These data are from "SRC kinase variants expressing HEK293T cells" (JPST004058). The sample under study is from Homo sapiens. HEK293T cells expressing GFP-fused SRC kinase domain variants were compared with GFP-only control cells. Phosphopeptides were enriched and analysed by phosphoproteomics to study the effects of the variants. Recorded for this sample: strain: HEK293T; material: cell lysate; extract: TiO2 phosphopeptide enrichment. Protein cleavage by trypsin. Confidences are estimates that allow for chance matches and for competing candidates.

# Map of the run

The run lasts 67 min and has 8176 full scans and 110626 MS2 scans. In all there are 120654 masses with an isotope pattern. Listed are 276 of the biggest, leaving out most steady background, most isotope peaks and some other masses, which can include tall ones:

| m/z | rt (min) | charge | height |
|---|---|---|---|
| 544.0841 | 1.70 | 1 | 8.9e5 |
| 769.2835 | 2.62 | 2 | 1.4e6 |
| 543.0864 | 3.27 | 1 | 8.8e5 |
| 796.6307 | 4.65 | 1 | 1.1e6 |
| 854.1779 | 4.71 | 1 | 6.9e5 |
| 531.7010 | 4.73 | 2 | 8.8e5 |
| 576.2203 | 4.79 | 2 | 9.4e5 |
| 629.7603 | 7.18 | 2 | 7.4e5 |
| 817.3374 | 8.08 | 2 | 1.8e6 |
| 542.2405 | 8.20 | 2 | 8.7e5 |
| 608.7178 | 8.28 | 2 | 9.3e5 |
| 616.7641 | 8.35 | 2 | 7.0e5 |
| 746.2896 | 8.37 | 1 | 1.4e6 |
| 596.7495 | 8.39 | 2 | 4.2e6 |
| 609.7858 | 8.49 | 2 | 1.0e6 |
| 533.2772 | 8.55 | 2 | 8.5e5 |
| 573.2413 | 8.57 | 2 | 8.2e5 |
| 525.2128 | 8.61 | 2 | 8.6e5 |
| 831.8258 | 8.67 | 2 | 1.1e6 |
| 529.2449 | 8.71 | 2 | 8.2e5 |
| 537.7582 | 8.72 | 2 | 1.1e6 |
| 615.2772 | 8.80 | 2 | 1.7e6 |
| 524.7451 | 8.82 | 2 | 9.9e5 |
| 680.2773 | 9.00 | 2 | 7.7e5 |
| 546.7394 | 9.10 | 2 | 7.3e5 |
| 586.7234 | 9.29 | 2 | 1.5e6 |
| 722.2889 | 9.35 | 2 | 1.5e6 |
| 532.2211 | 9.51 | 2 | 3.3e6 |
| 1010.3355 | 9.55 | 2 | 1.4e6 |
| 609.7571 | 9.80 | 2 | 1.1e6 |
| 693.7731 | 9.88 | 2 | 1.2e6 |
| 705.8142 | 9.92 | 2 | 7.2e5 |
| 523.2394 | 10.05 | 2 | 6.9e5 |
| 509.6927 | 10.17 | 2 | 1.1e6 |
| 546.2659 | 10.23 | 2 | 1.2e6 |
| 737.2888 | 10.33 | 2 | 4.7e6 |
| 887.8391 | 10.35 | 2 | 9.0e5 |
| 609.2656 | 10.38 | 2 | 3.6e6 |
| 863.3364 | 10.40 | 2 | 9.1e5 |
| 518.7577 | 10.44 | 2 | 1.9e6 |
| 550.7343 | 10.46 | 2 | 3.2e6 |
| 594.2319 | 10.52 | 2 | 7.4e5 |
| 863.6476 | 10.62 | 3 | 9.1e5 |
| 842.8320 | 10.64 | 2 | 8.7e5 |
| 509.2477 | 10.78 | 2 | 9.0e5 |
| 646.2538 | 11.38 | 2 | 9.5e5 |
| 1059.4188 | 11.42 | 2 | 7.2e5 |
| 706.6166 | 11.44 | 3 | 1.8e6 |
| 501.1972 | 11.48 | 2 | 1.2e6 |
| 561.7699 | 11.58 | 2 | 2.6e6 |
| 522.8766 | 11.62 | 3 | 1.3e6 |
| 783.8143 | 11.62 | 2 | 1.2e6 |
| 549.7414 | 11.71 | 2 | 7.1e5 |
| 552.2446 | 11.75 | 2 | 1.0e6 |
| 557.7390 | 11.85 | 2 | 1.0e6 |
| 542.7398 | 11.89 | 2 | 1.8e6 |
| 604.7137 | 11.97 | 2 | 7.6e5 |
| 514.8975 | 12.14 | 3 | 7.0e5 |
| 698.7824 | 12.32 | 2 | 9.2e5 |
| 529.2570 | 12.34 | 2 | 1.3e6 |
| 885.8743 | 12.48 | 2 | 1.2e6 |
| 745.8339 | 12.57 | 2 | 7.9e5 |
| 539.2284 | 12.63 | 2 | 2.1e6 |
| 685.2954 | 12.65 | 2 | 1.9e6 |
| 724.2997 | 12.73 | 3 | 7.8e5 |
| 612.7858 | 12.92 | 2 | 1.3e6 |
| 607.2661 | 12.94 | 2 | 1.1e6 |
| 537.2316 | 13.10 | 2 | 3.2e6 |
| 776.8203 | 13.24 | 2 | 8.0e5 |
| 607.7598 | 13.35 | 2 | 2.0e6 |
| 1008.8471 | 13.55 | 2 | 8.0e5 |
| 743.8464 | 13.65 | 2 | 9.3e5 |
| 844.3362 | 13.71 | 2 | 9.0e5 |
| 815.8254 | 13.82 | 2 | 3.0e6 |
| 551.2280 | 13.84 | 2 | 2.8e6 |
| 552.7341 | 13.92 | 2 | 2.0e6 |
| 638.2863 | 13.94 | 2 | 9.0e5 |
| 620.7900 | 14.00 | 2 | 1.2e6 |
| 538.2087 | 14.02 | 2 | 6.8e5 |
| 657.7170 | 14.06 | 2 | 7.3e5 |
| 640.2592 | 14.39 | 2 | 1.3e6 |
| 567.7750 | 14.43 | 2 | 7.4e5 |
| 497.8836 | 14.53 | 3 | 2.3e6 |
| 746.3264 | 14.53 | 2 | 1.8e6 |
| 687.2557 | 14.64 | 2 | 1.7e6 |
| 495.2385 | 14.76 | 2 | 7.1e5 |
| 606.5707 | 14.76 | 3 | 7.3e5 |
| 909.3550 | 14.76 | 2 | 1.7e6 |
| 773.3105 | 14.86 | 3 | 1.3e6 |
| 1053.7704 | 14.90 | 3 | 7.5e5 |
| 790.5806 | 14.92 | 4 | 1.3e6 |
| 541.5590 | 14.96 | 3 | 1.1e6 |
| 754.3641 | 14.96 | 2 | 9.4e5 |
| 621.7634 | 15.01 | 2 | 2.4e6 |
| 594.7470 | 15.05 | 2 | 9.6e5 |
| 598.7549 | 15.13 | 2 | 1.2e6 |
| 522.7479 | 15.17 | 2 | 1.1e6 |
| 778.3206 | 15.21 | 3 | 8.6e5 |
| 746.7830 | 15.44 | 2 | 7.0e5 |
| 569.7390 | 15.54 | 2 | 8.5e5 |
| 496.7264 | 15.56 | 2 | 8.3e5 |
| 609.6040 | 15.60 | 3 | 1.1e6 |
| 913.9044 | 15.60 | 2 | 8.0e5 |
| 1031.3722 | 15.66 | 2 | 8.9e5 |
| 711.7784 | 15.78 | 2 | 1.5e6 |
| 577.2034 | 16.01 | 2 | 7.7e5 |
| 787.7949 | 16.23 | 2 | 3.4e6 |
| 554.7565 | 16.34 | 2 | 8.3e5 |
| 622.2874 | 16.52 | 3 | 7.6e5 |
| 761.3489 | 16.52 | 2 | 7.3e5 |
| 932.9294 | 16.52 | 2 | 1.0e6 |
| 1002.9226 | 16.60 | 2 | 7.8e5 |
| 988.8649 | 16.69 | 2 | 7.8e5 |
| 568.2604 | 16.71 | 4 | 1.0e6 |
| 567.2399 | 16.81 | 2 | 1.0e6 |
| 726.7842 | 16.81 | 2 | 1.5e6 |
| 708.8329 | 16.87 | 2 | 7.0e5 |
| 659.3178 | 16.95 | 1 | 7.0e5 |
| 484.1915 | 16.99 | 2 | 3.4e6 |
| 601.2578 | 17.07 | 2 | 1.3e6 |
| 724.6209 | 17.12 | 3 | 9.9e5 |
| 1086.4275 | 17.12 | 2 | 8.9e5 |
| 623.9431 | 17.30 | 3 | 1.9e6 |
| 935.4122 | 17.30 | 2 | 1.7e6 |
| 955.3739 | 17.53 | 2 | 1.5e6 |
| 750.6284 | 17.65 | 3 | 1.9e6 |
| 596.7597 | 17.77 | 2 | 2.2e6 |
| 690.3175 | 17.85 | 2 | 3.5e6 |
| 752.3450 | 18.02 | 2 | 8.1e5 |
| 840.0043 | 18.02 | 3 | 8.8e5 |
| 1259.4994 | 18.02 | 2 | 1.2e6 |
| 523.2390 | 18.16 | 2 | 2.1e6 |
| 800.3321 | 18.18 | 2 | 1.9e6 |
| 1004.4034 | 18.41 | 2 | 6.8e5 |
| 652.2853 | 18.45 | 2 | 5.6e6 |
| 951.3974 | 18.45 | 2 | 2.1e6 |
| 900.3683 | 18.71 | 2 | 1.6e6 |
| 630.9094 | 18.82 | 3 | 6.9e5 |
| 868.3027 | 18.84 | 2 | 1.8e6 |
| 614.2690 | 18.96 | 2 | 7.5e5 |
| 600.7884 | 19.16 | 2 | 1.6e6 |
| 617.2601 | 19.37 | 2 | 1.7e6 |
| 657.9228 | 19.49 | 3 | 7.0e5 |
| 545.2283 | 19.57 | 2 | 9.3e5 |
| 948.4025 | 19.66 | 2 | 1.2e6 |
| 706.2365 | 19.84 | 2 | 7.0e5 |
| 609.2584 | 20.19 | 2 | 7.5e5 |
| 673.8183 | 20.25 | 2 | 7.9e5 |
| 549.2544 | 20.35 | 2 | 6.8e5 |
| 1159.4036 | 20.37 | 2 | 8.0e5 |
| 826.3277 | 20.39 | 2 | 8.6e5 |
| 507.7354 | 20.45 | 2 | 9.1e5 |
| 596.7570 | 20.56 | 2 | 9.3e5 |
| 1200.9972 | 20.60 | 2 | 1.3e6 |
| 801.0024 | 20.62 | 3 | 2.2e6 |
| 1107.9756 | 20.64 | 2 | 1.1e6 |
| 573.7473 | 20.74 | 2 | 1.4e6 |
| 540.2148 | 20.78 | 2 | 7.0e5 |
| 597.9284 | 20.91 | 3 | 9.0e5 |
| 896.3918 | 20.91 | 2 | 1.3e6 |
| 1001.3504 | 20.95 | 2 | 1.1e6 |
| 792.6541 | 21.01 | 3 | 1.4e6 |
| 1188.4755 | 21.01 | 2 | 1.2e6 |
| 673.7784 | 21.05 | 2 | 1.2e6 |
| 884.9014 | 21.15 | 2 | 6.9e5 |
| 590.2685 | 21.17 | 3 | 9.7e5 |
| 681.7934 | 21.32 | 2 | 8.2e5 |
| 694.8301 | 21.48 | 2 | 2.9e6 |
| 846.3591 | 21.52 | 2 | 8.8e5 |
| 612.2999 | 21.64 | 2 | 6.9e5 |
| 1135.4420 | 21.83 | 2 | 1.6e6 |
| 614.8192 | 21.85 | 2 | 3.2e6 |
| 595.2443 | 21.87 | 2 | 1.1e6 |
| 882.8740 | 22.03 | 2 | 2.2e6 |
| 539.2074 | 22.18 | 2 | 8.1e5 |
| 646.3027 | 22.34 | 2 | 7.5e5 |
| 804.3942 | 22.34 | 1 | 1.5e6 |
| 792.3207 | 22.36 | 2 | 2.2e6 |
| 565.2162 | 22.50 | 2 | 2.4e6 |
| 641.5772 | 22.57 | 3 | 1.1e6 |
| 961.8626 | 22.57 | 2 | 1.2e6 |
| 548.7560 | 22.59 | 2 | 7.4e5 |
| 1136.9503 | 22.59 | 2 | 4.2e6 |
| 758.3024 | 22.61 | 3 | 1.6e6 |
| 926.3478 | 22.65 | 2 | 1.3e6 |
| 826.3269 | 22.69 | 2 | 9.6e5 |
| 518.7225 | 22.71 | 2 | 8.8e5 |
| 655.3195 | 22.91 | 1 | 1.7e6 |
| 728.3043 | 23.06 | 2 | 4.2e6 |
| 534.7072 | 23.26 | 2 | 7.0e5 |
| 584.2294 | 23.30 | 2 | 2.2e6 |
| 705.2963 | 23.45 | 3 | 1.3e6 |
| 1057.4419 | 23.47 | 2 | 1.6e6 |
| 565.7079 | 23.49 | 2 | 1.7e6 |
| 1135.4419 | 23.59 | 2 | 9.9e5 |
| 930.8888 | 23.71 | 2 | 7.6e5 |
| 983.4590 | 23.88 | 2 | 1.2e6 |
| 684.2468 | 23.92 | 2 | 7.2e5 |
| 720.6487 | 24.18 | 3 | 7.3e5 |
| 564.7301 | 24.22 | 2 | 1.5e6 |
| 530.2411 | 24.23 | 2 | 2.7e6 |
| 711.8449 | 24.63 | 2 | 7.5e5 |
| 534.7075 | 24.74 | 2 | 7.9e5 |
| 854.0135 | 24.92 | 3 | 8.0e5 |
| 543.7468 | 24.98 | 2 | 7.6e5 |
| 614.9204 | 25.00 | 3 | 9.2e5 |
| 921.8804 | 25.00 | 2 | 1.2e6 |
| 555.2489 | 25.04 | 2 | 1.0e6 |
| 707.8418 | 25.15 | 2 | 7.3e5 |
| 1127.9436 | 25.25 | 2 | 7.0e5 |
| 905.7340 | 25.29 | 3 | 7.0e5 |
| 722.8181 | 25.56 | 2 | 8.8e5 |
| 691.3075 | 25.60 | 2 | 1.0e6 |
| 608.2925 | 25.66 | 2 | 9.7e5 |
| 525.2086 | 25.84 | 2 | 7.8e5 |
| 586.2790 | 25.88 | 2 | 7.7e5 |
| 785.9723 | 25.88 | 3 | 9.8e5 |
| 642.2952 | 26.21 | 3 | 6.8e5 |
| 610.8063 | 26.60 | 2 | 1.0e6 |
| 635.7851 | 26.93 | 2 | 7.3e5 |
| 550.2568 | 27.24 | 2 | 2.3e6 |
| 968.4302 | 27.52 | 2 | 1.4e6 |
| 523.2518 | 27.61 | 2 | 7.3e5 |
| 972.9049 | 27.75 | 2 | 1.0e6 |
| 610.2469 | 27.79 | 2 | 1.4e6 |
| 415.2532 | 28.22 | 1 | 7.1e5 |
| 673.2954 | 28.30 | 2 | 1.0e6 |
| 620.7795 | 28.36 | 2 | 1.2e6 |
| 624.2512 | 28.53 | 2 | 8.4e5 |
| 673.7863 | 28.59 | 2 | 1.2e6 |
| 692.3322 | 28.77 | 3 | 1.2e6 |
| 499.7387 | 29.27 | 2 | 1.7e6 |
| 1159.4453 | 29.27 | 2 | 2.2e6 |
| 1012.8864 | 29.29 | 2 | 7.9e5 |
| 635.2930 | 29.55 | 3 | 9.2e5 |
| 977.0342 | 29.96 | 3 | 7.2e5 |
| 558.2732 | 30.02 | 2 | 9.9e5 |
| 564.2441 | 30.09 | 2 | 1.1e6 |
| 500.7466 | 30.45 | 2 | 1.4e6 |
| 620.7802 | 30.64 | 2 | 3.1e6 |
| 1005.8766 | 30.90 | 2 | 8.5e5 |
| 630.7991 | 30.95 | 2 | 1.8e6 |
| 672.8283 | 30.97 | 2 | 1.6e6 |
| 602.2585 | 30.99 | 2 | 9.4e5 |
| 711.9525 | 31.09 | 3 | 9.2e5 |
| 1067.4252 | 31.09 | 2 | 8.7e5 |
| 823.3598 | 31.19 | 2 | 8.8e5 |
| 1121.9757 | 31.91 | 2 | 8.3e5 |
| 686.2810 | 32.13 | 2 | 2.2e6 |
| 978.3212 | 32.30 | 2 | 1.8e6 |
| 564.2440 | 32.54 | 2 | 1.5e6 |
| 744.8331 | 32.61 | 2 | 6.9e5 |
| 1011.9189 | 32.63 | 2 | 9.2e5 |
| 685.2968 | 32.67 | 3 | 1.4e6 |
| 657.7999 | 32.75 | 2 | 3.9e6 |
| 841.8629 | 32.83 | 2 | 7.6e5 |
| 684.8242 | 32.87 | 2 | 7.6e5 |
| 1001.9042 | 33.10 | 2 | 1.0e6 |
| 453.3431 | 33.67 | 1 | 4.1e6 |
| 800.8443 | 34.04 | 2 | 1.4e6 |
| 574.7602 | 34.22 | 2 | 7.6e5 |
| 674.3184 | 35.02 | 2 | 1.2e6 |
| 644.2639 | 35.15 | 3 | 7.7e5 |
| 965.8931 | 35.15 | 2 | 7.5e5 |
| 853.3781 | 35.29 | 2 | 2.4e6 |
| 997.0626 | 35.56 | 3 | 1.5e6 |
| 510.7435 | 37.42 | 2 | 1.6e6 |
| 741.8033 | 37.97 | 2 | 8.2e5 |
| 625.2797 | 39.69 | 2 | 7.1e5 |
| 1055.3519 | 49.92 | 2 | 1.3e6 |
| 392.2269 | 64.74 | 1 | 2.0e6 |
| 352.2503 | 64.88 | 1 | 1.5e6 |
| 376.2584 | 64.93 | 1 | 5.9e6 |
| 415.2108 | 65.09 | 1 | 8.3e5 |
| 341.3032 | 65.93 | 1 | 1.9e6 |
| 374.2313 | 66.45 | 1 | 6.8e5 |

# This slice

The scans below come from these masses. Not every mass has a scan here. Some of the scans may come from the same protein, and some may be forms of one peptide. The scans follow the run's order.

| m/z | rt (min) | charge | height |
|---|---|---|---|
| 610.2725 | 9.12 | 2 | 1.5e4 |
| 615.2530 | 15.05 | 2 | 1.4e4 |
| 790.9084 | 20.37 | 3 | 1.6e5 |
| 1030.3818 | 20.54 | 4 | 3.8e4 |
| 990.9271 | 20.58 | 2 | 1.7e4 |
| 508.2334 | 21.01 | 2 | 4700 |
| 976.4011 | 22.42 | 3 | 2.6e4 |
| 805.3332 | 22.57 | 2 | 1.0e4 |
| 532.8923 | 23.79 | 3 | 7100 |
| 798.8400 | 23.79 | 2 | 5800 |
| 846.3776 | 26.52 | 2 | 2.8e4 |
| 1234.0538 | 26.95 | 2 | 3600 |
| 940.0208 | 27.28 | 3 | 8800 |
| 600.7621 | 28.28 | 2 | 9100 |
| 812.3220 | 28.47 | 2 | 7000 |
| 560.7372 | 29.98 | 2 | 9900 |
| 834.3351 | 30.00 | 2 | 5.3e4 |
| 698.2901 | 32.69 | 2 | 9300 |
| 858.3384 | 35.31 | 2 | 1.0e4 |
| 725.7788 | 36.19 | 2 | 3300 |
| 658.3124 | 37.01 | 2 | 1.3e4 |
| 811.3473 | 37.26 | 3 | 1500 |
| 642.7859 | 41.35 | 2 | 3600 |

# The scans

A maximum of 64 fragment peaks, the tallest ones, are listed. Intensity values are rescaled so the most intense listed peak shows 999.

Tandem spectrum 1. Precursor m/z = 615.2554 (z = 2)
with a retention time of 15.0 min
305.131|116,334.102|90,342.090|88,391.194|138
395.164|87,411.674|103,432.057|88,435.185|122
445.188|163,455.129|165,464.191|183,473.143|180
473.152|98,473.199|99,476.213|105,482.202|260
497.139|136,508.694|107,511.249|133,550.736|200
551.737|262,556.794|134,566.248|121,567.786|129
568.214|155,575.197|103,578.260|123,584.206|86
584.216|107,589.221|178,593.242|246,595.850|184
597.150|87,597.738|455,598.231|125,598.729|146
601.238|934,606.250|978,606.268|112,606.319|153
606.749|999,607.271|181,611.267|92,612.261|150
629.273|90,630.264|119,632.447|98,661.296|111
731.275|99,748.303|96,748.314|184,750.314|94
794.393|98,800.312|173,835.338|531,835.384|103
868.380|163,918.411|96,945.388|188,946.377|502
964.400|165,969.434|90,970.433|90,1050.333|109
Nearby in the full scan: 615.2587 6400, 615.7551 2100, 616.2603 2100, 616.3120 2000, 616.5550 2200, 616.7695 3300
First choice: EHQSFPY[+79.9663]NK
Chance of being right: 99%
Source protein: Lethal(3)malignant brain tumor-like protein 3 (L3MBTL3, Q96JM7)
Annotated peaks:
parent-17(2+) 606.749
parent-18(2+) 606.250
y4 601.238
y6 835.338
y7-17 946.377
b4 482.202
y8(2+) 550.736
y7-18 945.388
b4-18 464.191
int. PY[+79.9663]N 455.129
y4-17 584.216
y7-18(2+) 473.199
y5-17 731.275
y5 748.303
b5-18 611.267
b5 629.273
b3 395.164

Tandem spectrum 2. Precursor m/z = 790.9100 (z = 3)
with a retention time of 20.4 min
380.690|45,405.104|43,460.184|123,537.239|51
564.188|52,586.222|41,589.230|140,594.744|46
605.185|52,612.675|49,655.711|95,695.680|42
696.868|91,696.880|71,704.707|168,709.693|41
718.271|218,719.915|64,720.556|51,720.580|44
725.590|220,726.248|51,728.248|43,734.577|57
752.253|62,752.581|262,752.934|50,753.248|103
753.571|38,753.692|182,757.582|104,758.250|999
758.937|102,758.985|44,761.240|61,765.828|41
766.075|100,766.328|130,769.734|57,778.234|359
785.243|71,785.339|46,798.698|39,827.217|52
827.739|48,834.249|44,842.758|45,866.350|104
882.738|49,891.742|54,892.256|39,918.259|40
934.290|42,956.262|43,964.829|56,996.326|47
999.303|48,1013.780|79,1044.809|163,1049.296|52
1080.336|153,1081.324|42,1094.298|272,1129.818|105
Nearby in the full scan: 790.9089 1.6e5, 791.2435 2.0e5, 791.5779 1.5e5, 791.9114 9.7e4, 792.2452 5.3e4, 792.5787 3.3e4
First choice: unknown

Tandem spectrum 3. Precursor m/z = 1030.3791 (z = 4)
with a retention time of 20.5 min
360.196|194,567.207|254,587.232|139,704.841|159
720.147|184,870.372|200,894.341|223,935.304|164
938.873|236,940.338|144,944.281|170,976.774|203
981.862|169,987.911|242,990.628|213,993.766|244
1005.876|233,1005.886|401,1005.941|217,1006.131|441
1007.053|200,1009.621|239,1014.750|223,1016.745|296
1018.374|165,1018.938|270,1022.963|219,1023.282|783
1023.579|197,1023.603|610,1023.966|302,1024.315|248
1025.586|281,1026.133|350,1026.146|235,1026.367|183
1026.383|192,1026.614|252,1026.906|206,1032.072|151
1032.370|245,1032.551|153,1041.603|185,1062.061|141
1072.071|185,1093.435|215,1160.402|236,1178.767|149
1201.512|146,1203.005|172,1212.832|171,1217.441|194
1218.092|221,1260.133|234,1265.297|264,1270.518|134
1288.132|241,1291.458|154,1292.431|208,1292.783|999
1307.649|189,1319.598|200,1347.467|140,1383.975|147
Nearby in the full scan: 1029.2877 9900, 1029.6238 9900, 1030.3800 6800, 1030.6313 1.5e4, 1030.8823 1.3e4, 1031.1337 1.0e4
First choice: LGGDEDGY[+79.9663]EEEEDENSRQSEDDDS[+79.9663]ETEKPEADDPK
Chance of being right: 15%
Competing matches: LGGDEDGY[+79.9663]EEEEDENSRQSEDDDSET[+79.9663]EKPEADDPK, 10%; LGGDEDGY[+79.9663]EEEEDENSRQS[+79.9663]EDDDSETEKPEADDPK, 10%; LGGDEDGY[+79.9663]EEEEDENS[+79.9663]RQSEDDDSETEKPEADDPK, 10%
Source protein: SAP30-binding protein (SAP30BP, Q9UHR5), if the peptide is right
Annotated peaks, taking the likeliest candidate:
parent-98(4+) iso1 1006.131
parent-98(4+) 1005.886
parent-17(4+) 1026.133
b33(3+) 1292.431
parent-17(4+) iso1 1026.383
b23(2+) 1347.467
b6 587.232

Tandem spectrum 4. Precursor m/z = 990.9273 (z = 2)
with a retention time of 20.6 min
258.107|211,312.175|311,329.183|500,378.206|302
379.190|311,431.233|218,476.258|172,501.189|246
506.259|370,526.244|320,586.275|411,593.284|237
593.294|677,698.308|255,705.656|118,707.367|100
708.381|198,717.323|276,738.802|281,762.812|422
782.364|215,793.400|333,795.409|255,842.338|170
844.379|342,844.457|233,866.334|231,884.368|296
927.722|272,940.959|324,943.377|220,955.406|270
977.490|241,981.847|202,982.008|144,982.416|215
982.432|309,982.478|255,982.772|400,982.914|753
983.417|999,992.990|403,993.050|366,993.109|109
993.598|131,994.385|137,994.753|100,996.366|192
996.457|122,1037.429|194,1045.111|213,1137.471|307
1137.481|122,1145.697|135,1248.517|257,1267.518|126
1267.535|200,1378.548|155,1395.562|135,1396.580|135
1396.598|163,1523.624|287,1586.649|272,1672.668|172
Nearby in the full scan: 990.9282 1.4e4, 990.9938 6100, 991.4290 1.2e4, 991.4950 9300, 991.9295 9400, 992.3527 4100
First choice: ITNEQEETY[+79.9663]SLSQSSGK
Chance of being right: 98%
Source protein: Shugoshin 2 (SGO2, Q562F6)
Annotated peaks:
b3 329.183
b5 586.275
y5 506.259
b7 844.379
y8 793.400
y4 378.206
y13 1523.624
b13-17 1586.649
y11-18 1248.517
b6-17 698.308
y6 593.284
parent-17(2+) 982.416
b14-18 1672.668
y12-17 1378.548
y12 1395.562
y10 1137.481

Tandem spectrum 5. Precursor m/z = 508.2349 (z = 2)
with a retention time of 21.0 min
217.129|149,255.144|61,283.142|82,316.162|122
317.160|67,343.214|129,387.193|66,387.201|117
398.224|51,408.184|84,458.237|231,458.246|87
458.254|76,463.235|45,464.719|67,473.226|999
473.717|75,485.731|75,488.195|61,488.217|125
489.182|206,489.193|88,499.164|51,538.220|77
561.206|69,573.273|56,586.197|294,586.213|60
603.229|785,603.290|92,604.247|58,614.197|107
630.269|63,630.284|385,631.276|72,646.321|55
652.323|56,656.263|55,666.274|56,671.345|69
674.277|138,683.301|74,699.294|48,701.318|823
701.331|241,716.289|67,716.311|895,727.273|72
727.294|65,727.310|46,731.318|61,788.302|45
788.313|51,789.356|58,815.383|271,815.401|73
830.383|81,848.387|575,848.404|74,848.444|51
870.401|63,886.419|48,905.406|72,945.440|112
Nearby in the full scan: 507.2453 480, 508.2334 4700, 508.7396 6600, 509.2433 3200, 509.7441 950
First choice: EAVLNAY[+79.9663]R
Chance of being right: 95%
Source protein: Condensin complex subunit 1 (NCAPD2, Q15021)
Annotated peaks:
y5 716.311
y4 603.229
y4-17 586.197
y6 815.383
y3 489.182
y7 886.419

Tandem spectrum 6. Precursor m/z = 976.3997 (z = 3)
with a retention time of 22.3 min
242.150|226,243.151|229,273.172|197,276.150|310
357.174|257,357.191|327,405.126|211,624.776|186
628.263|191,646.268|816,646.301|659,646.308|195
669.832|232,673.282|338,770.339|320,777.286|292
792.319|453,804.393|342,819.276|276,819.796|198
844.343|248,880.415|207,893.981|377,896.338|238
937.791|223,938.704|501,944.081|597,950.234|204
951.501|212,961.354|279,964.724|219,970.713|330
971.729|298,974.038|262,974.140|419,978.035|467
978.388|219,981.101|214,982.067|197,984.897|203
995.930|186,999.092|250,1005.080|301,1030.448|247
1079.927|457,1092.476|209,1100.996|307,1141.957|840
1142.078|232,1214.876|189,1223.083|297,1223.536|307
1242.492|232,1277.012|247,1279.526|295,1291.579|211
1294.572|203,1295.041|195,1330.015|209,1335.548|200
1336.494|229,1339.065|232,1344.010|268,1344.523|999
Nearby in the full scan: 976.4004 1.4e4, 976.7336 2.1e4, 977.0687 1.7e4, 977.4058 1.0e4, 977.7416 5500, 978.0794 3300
First choice: LQDSSDPDTGSEEEGSSRLS[+79.9663]PPHS[+79.9663]PR
Chance of being right: 60%
Competing matches: LQDSSDPDTGSEEEGSS[+79.9663]RLSPPHS[+79.9663]PR, 10%; LQDSSDPDTGSEEEGS[+79.9663]SRLSPPHS[+79.9663]PR, 10%; LQDSSDPDTGS[+79.9663]EEEGSSRLSPPHS[+79.9663]PR, 5%
Source protein: Rho guanine nucleotide exchange factor 2 (ARHGEF2, Q92974)
Annotated peaks, taking the likeliest candidate:
b6 646.268
y25(3+) 938.704
y5 673.282
parent-17(3+) 970.713
y6 770.339
b24-98(2+) 1279.526
b3 357.174
y22(2+) 1242.492
b2 242.150
int. DSSD 405.126
y20-98(2+) 1092.476
y17(2+) 984.897
b6-18 628.263
b19(2+) 995.930

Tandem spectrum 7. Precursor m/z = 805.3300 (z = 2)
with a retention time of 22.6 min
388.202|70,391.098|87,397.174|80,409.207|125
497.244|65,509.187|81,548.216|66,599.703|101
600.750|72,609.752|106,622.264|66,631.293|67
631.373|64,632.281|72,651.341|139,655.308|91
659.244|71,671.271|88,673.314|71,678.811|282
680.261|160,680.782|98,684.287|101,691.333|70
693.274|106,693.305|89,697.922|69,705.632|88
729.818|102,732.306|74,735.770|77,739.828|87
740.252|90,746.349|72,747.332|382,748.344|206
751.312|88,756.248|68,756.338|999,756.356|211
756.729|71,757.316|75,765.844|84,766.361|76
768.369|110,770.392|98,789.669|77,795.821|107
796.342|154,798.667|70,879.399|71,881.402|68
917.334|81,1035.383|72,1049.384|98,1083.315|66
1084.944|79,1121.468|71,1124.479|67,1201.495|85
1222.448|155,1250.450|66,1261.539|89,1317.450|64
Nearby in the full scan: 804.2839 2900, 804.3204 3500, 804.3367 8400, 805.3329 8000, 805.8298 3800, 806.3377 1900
First choice: HIHSSS[+79.9663]DDEIDFK
Chance of being right: 60%
Competing matches: HIHSS[+79.9663]SDDEIDFK, 20%; HIHS[+79.9663]SSDDEIDFK, 20%
Source protein: Serine/threonine-protein phosphatase 6 regulatory subunit 3 (PPP6R3, Q5H9R7)
Annotated peaks, taking the likeliest candidate:
parent-98(2+) 756.338
y6-18 748.344
y11(2+) 680.261
y10 1222.448
y5 651.341
y3 409.207
b11-98(2+) 609.752
y11-98 1261.539
y6 766.361
b3 388.202
y7 881.402
b6-98 631.293
y10-98 1124.479

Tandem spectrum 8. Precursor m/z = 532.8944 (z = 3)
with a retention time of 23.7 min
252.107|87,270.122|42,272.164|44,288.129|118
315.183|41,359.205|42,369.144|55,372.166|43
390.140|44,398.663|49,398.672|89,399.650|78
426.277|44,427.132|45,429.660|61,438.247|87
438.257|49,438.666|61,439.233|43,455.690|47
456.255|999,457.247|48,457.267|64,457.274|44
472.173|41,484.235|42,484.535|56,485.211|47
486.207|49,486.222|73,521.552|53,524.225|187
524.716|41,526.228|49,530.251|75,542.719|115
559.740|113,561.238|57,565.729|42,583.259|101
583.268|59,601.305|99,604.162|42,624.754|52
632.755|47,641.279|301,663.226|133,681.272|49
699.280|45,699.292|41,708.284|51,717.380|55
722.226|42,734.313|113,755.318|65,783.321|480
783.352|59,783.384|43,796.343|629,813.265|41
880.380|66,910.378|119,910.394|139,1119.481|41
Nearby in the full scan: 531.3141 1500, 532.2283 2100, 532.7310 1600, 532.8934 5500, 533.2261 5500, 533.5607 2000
First choice: EWYAHNPY[+79.9663]PSPR
Chance of being right: 99%
Source protein: Homeobox protein SIX1 (SIX1, Q15475) (or a close relative)
Annotated peaks:
y4 456.255
y6 796.343
b6-18 783.321
y10(2+) 641.279
y8(2+) 524.225
y7 910.378
a2 288.129
y9(2+) 559.740
y11(2+) 734.313
y6(2+) 398.672
int. HN 252.107
y4-18 438.247
b7-18 880.380
int. YAHN 486.207
y5-18 681.272
y10-17(2+) 632.755
y7(2+) 455.690
int. YAH 372.166
y4-17 439.233
y3 359.205
y5 699.292

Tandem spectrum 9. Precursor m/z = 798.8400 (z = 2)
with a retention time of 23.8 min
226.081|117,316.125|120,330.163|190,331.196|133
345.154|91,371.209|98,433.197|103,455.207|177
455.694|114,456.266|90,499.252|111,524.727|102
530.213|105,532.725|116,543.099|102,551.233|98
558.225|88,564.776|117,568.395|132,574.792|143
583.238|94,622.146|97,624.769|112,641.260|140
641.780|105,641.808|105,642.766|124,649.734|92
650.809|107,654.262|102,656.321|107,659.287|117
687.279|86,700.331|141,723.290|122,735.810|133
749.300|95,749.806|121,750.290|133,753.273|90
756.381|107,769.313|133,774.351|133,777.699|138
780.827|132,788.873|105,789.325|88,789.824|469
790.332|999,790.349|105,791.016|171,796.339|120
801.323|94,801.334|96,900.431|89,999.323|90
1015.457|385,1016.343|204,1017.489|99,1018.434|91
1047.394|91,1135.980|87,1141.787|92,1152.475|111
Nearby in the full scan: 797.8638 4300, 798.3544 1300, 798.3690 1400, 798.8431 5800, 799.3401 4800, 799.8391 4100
First choice: EWYAHNPYPS[+79.9663]PR
Chance of being right: 65%
Competing matches: EWYAHNPY[+79.9663]PSPR, 25%
Source protein: Homeobox protein SIX1 (SIX1, Q15475) (or a close relative)
Annotated peaks, taking the likeliest candidate:
parent-17(2+) 790.332
parent-18(2+) 789.824
b2 316.125
y6 796.339
y7(2+) 455.694
y9-17(2+) 551.233
b6 801.334
b5 687.279

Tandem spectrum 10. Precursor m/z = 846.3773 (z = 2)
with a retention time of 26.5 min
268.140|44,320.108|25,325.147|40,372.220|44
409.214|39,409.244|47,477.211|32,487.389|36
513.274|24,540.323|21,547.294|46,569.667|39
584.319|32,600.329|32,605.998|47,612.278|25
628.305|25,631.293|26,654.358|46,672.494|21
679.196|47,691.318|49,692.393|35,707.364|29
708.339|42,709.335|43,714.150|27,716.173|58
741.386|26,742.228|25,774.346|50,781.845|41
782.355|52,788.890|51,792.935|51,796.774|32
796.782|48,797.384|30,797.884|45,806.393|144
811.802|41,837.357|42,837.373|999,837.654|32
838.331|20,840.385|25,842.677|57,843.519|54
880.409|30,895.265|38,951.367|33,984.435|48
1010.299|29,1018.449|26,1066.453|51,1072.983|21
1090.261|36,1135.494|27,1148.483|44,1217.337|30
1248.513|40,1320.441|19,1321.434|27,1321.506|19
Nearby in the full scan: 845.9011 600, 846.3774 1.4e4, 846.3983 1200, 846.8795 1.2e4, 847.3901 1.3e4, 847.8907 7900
First choice: ERPSSAIY[+79.9663]PSDSFR
Chance of being right: 90%
Source protein: Rho guanine nucleotide exchange factor 2 (ARHGEF2, Q92974)
Annotated peaks:
parent-18(2+) 837.373
y6-17 691.318
b8 984.435
parent-98(2+) iso1 797.884
b2-18 268.140
y6 708.339
y13(2+) 781.845
y3 409.214
y7 951.367
parent-98(2+) 797.384
y9 1135.494
b7 741.386
b6 628.305

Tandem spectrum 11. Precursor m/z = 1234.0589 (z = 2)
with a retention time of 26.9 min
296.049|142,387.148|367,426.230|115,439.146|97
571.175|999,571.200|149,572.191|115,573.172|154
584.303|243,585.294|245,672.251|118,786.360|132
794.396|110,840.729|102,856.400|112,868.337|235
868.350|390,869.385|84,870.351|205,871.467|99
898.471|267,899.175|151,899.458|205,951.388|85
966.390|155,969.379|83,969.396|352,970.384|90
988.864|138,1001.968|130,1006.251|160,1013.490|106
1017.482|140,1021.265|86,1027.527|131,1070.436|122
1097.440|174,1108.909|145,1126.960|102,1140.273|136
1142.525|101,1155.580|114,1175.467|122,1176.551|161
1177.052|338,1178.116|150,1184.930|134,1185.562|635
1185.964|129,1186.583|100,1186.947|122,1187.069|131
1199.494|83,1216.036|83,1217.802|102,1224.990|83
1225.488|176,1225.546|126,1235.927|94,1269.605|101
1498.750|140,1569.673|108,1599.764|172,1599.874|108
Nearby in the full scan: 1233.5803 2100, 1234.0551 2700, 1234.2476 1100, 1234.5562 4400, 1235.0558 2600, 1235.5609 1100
First choice: IPTVRGC[+57.0215]NGSLSGALSC[+57.0215]C[+57.0215]EDSAR
Chance of being right: 60%
Source protein: Spermatogenesis- and oogenesis-specific basic helix-loop-helix-containing protein 1 (SOHLH1, Q5JUK2), if the peptide is right
Annotated peaks:
b8 898.471
y11 1225.488
y9 1097.440
parent-17(2+) 1225.546
b11 1155.580
y15 1569.673

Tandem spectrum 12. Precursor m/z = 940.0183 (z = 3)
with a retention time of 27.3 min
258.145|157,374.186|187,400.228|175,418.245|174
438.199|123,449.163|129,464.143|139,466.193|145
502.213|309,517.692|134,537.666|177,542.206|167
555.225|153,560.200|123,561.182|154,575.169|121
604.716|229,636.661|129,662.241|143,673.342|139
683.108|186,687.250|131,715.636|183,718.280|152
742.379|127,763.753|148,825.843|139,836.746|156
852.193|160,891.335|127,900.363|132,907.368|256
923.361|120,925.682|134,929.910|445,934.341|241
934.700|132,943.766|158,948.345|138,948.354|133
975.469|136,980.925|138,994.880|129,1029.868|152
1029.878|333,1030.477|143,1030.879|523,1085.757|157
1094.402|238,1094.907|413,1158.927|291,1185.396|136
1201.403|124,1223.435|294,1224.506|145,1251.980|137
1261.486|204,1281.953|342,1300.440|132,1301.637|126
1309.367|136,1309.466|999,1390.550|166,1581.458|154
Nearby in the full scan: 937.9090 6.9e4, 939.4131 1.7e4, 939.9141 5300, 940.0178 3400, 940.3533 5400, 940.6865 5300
First choice: SIGDEEEYDTDEIDS[+79.9663]SSMSDDDRK
Chance of being right: 25%
Competing matches: SIGDEEEYDTDEIDSSSMS[+79.9663]DDDRK, 25%; SIGDEEEYDTDEIDSS[+79.9663]SMSDDDRK, 20%; SIGDEEEYDTDEIDSSS[+79.9663]MSDDDRK, 20%
Source protein: TBC1 domain family member 23 (TBC1D23, Q9NUY8)
Annotated peaks, taking the likeliest candidate:
y22(2+) 1309.466
y18(2+) iso1 1094.907
y17(2+) 1029.878
b5 502.213
y20(2+) 1223.435
y19(2+) 1158.927
parent-98(3+) 907.368
parent-17(3+) 934.341
y18(2+) 1094.402
y3-18 400.228
y3 418.245
b3 258.145
y10-98(2+) 555.225
y12(2+) 718.280
y16(2+) 948.345
y22-18(2+) 1300.440
b8 923.361

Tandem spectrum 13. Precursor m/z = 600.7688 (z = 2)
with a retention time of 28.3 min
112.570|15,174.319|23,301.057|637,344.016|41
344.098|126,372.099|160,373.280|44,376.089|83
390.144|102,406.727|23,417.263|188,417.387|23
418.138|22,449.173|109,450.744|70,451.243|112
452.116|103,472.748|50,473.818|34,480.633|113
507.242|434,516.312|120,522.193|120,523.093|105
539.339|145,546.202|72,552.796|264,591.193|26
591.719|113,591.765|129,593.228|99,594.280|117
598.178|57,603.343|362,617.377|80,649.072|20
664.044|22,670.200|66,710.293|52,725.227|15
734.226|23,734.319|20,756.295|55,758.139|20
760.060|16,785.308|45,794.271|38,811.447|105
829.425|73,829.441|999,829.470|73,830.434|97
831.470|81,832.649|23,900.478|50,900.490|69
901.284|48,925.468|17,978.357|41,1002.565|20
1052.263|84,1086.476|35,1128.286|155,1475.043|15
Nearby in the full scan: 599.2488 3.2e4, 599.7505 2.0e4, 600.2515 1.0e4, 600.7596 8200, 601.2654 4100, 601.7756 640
First choice: GY[+79.9663]APESVLER
Chance of being right: 90%
Source protein: Pseudouridylate synthase 1 homolog (PUS1, Q9Y606)
Annotated peaks:
y7 829.441
b2 301.057
y5 603.343
b3 372.099
parent-18(2+) 591.765
a3 344.098
y4 516.312
y8(2+) 450.744
y8 900.478

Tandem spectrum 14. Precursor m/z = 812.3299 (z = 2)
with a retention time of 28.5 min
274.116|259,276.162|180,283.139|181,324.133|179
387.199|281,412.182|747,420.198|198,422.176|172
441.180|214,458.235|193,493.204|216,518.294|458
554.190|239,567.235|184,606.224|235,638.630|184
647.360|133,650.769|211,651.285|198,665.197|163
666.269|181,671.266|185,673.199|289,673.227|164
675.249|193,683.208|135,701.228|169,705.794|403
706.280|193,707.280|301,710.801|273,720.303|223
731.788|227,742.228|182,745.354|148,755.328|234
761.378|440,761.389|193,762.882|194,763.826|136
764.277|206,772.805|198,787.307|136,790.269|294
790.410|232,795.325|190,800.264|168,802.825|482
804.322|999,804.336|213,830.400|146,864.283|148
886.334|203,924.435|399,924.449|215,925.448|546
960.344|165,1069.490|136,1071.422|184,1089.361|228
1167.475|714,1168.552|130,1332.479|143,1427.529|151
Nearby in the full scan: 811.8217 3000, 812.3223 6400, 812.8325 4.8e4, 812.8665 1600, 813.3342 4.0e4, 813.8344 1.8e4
First choice: not identified

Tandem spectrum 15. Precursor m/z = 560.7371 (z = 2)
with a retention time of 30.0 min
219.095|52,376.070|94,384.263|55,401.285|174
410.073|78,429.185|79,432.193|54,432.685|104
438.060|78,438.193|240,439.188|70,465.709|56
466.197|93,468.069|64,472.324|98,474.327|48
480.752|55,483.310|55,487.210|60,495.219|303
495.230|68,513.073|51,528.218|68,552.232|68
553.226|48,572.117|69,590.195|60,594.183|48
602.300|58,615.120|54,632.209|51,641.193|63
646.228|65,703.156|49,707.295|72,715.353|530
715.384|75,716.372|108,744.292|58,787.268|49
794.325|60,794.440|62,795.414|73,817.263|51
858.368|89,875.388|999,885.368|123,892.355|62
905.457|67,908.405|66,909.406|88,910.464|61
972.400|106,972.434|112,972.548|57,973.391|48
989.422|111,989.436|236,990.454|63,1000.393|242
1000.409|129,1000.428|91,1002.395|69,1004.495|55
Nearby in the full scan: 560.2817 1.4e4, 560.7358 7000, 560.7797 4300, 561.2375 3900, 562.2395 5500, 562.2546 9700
First choice: MNC[+57.0215]Y[+79.9663]ALIR
Chance of being right: 99%
Source protein: Condensin complex subunit 1 (NCAPD2, Q15021)
Annotated peaks:
y6 875.388
y5 715.353
y7(2+) 495.219
y6(2+) 438.193
y3 401.285
y7 989.422
y7-17 972.400
y4 472.324
y6-17 858.368
parent-17(2+) 552.232
y3-17 384.263
b5-17 703.156

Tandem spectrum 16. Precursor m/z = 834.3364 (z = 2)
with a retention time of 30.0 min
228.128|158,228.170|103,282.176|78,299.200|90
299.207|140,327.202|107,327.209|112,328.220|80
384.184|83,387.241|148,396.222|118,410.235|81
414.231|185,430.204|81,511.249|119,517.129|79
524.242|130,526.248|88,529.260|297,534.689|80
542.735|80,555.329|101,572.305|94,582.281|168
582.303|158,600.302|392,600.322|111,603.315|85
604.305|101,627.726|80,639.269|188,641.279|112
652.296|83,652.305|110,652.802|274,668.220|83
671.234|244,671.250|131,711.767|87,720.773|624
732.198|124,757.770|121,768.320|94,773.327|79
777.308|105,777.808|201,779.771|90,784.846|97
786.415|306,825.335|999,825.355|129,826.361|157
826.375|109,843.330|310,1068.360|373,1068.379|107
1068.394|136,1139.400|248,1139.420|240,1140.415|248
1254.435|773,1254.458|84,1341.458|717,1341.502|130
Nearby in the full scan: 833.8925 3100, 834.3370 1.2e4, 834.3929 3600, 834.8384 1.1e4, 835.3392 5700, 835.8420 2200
First choice: GGLVSDAY[+79.9663]GEDDFSR
Chance of being right: 99%
Source protein: SAP30-binding protein (SAP30BP, Q9UHR5)
Annotated peaks:
y7 825.335
y10 1254.435
y11 1341.458
y12(2+) 720.773
b7 600.302
y8 1068.360
b8 843.330
b6 529.260
y9 1139.400
y11(2+) 671.234
y5 639.269
b5 414.231
b7-18 582.281
a4 299.207
y4 524.242
b6-18 511.249
b5-18 396.222
b4 327.202
y13(2+) 777.308
a7 572.305
y6 768.320
y12-18(2+) 711.767
y8(2+) 534.689
y10(2+) 627.726
int. SDAY[+79.9663] 517.129

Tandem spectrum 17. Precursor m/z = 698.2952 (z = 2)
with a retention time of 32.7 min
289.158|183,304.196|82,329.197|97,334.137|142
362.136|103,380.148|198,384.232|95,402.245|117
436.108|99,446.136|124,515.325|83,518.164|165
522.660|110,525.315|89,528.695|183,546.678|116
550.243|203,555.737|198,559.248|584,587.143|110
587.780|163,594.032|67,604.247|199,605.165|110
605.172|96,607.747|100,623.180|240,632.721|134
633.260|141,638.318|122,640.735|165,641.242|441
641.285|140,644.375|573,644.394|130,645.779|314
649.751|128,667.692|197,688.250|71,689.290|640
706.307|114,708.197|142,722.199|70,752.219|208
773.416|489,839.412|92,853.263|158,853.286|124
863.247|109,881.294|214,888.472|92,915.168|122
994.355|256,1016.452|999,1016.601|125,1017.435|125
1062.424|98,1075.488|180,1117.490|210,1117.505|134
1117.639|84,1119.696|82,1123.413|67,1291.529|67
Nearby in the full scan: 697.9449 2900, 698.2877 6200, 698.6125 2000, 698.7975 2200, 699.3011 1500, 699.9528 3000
First choice: DYTY[+79.9663]EELLNR
Chance of being right: 99%
Source protein: Eukaryotic translation initiation factor 2 subunit 2 (EIF2S2, P20042)
Annotated peaks:
y7 1016.452
parent-18(2+) 689.290
y8(2+) 559.248
y5 644.375
y6 773.416
b7 994.355
b4 623.180
y8 1117.490
b5 752.219
y8-18(2+) 550.243
b3 380.148
y2 289.158
y3 402.245
b4-18 605.165
b6-18 863.247
b3-18 362.136
y4 515.325

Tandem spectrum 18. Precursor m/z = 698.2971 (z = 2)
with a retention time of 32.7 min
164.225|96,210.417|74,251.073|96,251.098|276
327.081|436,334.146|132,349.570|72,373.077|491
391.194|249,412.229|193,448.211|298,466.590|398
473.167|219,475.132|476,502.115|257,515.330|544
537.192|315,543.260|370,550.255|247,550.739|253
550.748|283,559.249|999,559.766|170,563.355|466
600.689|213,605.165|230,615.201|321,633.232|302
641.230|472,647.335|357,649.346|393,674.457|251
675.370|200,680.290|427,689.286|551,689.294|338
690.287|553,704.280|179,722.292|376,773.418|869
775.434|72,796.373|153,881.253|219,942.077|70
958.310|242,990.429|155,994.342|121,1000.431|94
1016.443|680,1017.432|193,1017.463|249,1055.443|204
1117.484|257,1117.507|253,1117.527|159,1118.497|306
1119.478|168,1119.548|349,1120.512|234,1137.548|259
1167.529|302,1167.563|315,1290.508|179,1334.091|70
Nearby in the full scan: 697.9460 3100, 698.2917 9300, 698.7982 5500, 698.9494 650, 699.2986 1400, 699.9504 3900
The same precursor as scan 17 and at about the same time. The peaks in common include that scan's b7, y4, y6, y7, y8 and y8(2+).
First choice: DYTY[+79.9663]EELLNR
Chance of being right: 99%
Source protein: Eukaryotic translation initiation factor 2 subunit 2 (EIF2S2, P20042)
Annotated peaks:
y8(2+) 559.249
y6 773.418
y7 1016.443
parent-18(2+) 689.286
y4 515.330
int. Y[+79.9663]EEL 615.201
y8 iso1 1118.497
y8 1117.484
y8-17(2+) 550.739
b4-18 605.165
b6 881.253
b7 994.342

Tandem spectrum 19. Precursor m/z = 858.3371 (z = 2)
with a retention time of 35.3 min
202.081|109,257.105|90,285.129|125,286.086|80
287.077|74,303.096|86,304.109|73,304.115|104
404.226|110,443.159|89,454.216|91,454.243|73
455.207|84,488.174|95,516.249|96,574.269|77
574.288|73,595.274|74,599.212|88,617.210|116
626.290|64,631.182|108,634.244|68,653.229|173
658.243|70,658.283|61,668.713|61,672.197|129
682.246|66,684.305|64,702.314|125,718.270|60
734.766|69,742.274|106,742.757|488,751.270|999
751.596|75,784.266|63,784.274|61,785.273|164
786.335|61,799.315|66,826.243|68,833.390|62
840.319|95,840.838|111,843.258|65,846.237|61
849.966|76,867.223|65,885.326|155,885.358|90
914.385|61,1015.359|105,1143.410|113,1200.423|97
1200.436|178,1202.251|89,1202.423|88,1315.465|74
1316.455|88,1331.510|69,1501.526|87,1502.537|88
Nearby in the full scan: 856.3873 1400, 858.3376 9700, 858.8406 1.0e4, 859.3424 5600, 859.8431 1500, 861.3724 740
First choice: TIWDGEETSY[+79.9663]C[+57.0215]FK
Chance of being right: 99%
Source protein: Homeobox protein SIX1 (SIX1, Q15475)
Annotated peaks:
y11(2+) 751.270
y11-17(2+) 742.757
y6 885.326
b6 702.314
y8 1143.410
y11-18(2+) 742.274
y9 1200.423
b4 516.249
y3 454.216
y6(2+) 443.159
y11 iso1 1502.537
y11 1501.526
y10 1315.465
y10(2+) 658.243
y12-17(2+) 799.315
b6-18 684.305
y5 784.274
b8-18 914.385

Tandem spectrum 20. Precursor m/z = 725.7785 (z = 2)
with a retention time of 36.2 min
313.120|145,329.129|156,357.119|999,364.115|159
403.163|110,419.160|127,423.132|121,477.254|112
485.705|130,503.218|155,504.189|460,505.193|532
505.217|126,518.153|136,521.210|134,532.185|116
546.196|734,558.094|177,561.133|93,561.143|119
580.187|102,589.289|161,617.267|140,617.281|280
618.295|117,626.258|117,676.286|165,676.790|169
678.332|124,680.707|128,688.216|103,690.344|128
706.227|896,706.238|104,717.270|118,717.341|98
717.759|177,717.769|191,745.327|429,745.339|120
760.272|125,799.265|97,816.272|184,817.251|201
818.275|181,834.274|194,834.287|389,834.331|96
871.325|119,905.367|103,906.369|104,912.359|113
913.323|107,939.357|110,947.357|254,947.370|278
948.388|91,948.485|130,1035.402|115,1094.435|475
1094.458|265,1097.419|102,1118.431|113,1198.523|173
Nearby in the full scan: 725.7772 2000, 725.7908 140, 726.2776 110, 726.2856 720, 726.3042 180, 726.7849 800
First choice: LY[+79.9663]FLQC[+57.0215]ETC[+57.0215]H
Chance of being right: 99%
Source protein: Eukaryotic translation initiation factor 2 subunit 2 (EIF2S2, P20042)
Annotated peaks:
b2 357.119
y5 706.227
y4 546.196
y8 1094.435
b3 504.189
b5 745.327
y6 834.287
y7 947.370
y6-17 817.251
parent-17(2+) iso1 717.769
y6-18 816.272
parent-98(2+) 676.790
a2 329.129
b4 617.267
parent-17(2+) 717.270
b8-17 1118.431
b6 iso1 906.369
y5-18 688.216
b6 905.367

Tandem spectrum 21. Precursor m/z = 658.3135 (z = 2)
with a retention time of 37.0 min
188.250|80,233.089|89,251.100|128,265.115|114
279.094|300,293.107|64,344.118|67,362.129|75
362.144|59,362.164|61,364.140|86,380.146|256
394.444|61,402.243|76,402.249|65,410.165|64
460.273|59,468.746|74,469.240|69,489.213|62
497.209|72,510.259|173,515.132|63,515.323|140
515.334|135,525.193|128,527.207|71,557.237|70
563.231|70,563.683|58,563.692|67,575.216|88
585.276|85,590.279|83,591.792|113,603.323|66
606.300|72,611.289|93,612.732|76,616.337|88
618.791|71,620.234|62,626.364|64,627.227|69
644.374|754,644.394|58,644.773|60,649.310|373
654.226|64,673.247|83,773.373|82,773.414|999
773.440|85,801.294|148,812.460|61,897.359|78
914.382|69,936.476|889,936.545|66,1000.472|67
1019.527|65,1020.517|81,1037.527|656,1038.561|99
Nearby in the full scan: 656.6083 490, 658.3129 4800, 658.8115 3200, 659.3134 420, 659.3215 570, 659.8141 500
Relative to scan 17, this peptide measures about 79.96 Da lighter. Shared peaks include scan 17's b3, y3, y4, y5 and y6. Shifted by that mass: scan 17's b7 to 914.382, y7 to 936.476, y8 to 1037.527.
First choice: DYTYEELLNR
Chance of being right: 99%
Source protein: Eukaryotic translation initiation factor 2 subunit 2 (EIF2S2, P20042)
Annotated peaks:
y6 773.414
y7 936.476
y5 644.374
y8 1037.527
parent-18(2+) 649.310
b2 279.094
b3 380.146
y8-18(2+) 510.259
b6 801.294
y4 515.334
a2 251.100
b4-18 525.193
y9-18(2+) 591.792
y8-17 1020.517
y3 402.243
b3-18 362.129
y7(2+) 468.746
b7 914.382
y8-18 1019.527
y5-18 626.364

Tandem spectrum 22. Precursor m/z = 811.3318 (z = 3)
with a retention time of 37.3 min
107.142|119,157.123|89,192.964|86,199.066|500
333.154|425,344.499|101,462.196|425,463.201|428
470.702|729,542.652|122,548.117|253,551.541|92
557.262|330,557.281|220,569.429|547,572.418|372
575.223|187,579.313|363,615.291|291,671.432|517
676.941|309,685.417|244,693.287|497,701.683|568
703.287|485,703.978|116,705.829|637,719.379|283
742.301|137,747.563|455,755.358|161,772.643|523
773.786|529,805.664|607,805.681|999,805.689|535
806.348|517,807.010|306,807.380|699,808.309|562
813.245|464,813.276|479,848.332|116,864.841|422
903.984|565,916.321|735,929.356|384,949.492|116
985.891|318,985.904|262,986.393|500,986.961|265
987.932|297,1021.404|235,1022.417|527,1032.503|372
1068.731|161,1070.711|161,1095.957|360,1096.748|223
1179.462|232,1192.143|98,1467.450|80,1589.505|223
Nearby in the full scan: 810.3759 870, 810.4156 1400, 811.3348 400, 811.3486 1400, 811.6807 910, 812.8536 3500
First choice: ENFALEC[+57.0215]SPAFQVS[+79.9663]DDEHEK
Chance of being right: 80%
Competing matches: ENFALEC[+57.0215]S[+79.9663]PAFQVSDDEHEK, 10%
Source protein: Shugoshin 2 (SGO2, Q562F6)
Annotated peaks, taking the likeliest candidate:
y8-98(2+) 470.702
parent-17(3+) 805.664
y16(2+) iso1 986.393
b4 462.196
y14(2+) 864.841
y15(2+) 929.356
y16(2+) 985.891
y17(2+) 1021.404
b5-18 557.281

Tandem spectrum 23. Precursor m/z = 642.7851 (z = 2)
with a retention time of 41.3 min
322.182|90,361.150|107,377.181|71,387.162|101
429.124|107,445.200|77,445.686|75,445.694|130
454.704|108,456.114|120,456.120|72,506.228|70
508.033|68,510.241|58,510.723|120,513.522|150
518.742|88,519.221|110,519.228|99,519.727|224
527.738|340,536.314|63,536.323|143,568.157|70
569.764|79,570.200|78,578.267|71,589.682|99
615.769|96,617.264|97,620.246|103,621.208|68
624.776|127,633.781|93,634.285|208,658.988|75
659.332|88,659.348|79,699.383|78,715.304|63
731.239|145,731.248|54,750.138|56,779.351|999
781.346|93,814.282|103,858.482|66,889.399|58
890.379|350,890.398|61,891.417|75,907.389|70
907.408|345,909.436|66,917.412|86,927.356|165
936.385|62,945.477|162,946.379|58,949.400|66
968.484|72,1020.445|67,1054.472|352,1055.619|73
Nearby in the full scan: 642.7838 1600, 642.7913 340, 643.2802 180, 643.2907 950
First choice: ETFQY[+79.9663]TLFR
Chance of being right: 99%
Source protein: Protein arginine N-methyltransferase 9 (PRMT9, Q6P2P2)
Annotated peaks:
y5 779.351
y7 1054.472
y6-17 890.379
y6 907.408
y7(2+) 527.738
parent-17(2+) 634.285
b5-18 731.239
y4 536.323
y6-17(2+) 445.694
y7-17(2+) 519.228
parent-18(2+) 633.781
y2 322.182
y7-18(2+) 518.742
y6-18(2+) 445.200
int. TFQ 377.181
y8(2+) 578.267
b4 506.228
y6-18 iso1 890.398
y6-18 889.399

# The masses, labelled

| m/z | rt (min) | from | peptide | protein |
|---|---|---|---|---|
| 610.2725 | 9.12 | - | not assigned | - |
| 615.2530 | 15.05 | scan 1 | EHQSFPY[+79.9663]NK | L3MBTL3 |
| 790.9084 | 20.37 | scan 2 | not assigned | - |
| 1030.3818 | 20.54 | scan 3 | LGGDEDGY[+79.9663]EEEEDENSRQSEDDDS[+79.9663]ETEKPEADDPK (only a guess) | SAP30BP, if the peptide is right |
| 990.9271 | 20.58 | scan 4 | ITNEQEETY[+79.9663]SLSQSSGK | SGO2 |
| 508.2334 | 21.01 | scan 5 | EAVLNAY[+79.9663]R | NCAPD2 |
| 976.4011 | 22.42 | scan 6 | LQDSSDPDTGSEEEGSSRLS[+79.9663]PPHS[+79.9663]PR (site uncertain) | ARHGEF2 |
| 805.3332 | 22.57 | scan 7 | HIHSSS[+79.9663]DDEIDFK (site uncertain) | PPP6R3 |
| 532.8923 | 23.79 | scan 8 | EWYAHNPY[+79.9663]PSPR | SIX1 (or a close relative) |
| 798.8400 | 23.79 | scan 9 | EWYAHNPYPS[+79.9663]PR (site uncertain) | SIX1 (or a close relative) |
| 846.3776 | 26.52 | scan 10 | ERPSSAIY[+79.9663]PSDSFR | ARHGEF2 |
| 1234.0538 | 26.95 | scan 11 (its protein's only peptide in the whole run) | IPTVRGC[+57.0215]NGSLSGALSC[+57.0215]C[+57.0215]EDSAR (uncertain) | SOHLH1, if the peptide is right (rests on one peptide) |
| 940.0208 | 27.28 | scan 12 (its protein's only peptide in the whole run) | SIGDEEEYDTDEIDS[+79.9663]SSMSDDDRK (site uncertain) | TBC1D23 (rests on one peptide) |
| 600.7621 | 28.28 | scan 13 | GY[+79.9663]APESVLER | PUS1 |
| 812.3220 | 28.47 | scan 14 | not assigned | - |
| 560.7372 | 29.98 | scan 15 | MNC[+57.0215]Y[+79.9663]ALIR | NCAPD2 |
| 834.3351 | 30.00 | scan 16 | GGLVSDAY[+79.9663]GEDDFSR | SAP30BP |
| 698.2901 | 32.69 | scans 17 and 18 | DYTY[+79.9663]EELLNR | EIF2S2 |
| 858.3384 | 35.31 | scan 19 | TIWDGEETSY[+79.9663]C[+57.0215]FK | SIX1 |
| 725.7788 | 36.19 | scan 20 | LY[+79.9663]FLQC[+57.0215]ETC[+57.0215]H | EIF2S2 |
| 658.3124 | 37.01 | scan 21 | DYTYEELLNR | EIF2S2 |
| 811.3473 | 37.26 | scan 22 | ENFALEC[+57.0215]SPAFQVS[+79.9663]DDEHEK (site uncertain) | SGO2 |
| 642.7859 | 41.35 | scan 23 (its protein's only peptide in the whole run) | ETFQY[+79.9663]TLFR | PRMT9 (rests on one peptide) |

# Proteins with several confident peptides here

- Scans 4 and 22: 2 peptides of Shugoshin 2 (SGO2, Q562F6). These scans cover residues 496-512 and 1174-1193 of its 1265 residues.
- Scans 5 and 15: 2 peptides of Condensin complex subunit 1 (NCAPD2, Q15021). These scans cover residues 119-126 and 691-698 of its 1401 residues.
- Scans 6 and 10: 2 peptides of Rho guanine nucleotide exchange factor 2 (ARHGEF2, Q92974). These scans cover residues 118-131 and 937-962 of its 986 residues.
- Scans 8, 9 and 19: 2 peptides of Homeobox protein SIX1 (SIX1, Q15475). These scans cover residues 120-132 and 141-152 of its 284 residues. 1 of the peptides could also come from a close relative.
- Scans 17, 18, 20 and 21: 2 peptides of Eukaryotic translation initiation factor 2 subunit 2 (EIF2S2, P20042). These scans cover residues 173-182 and 297-306 of its 333 residues.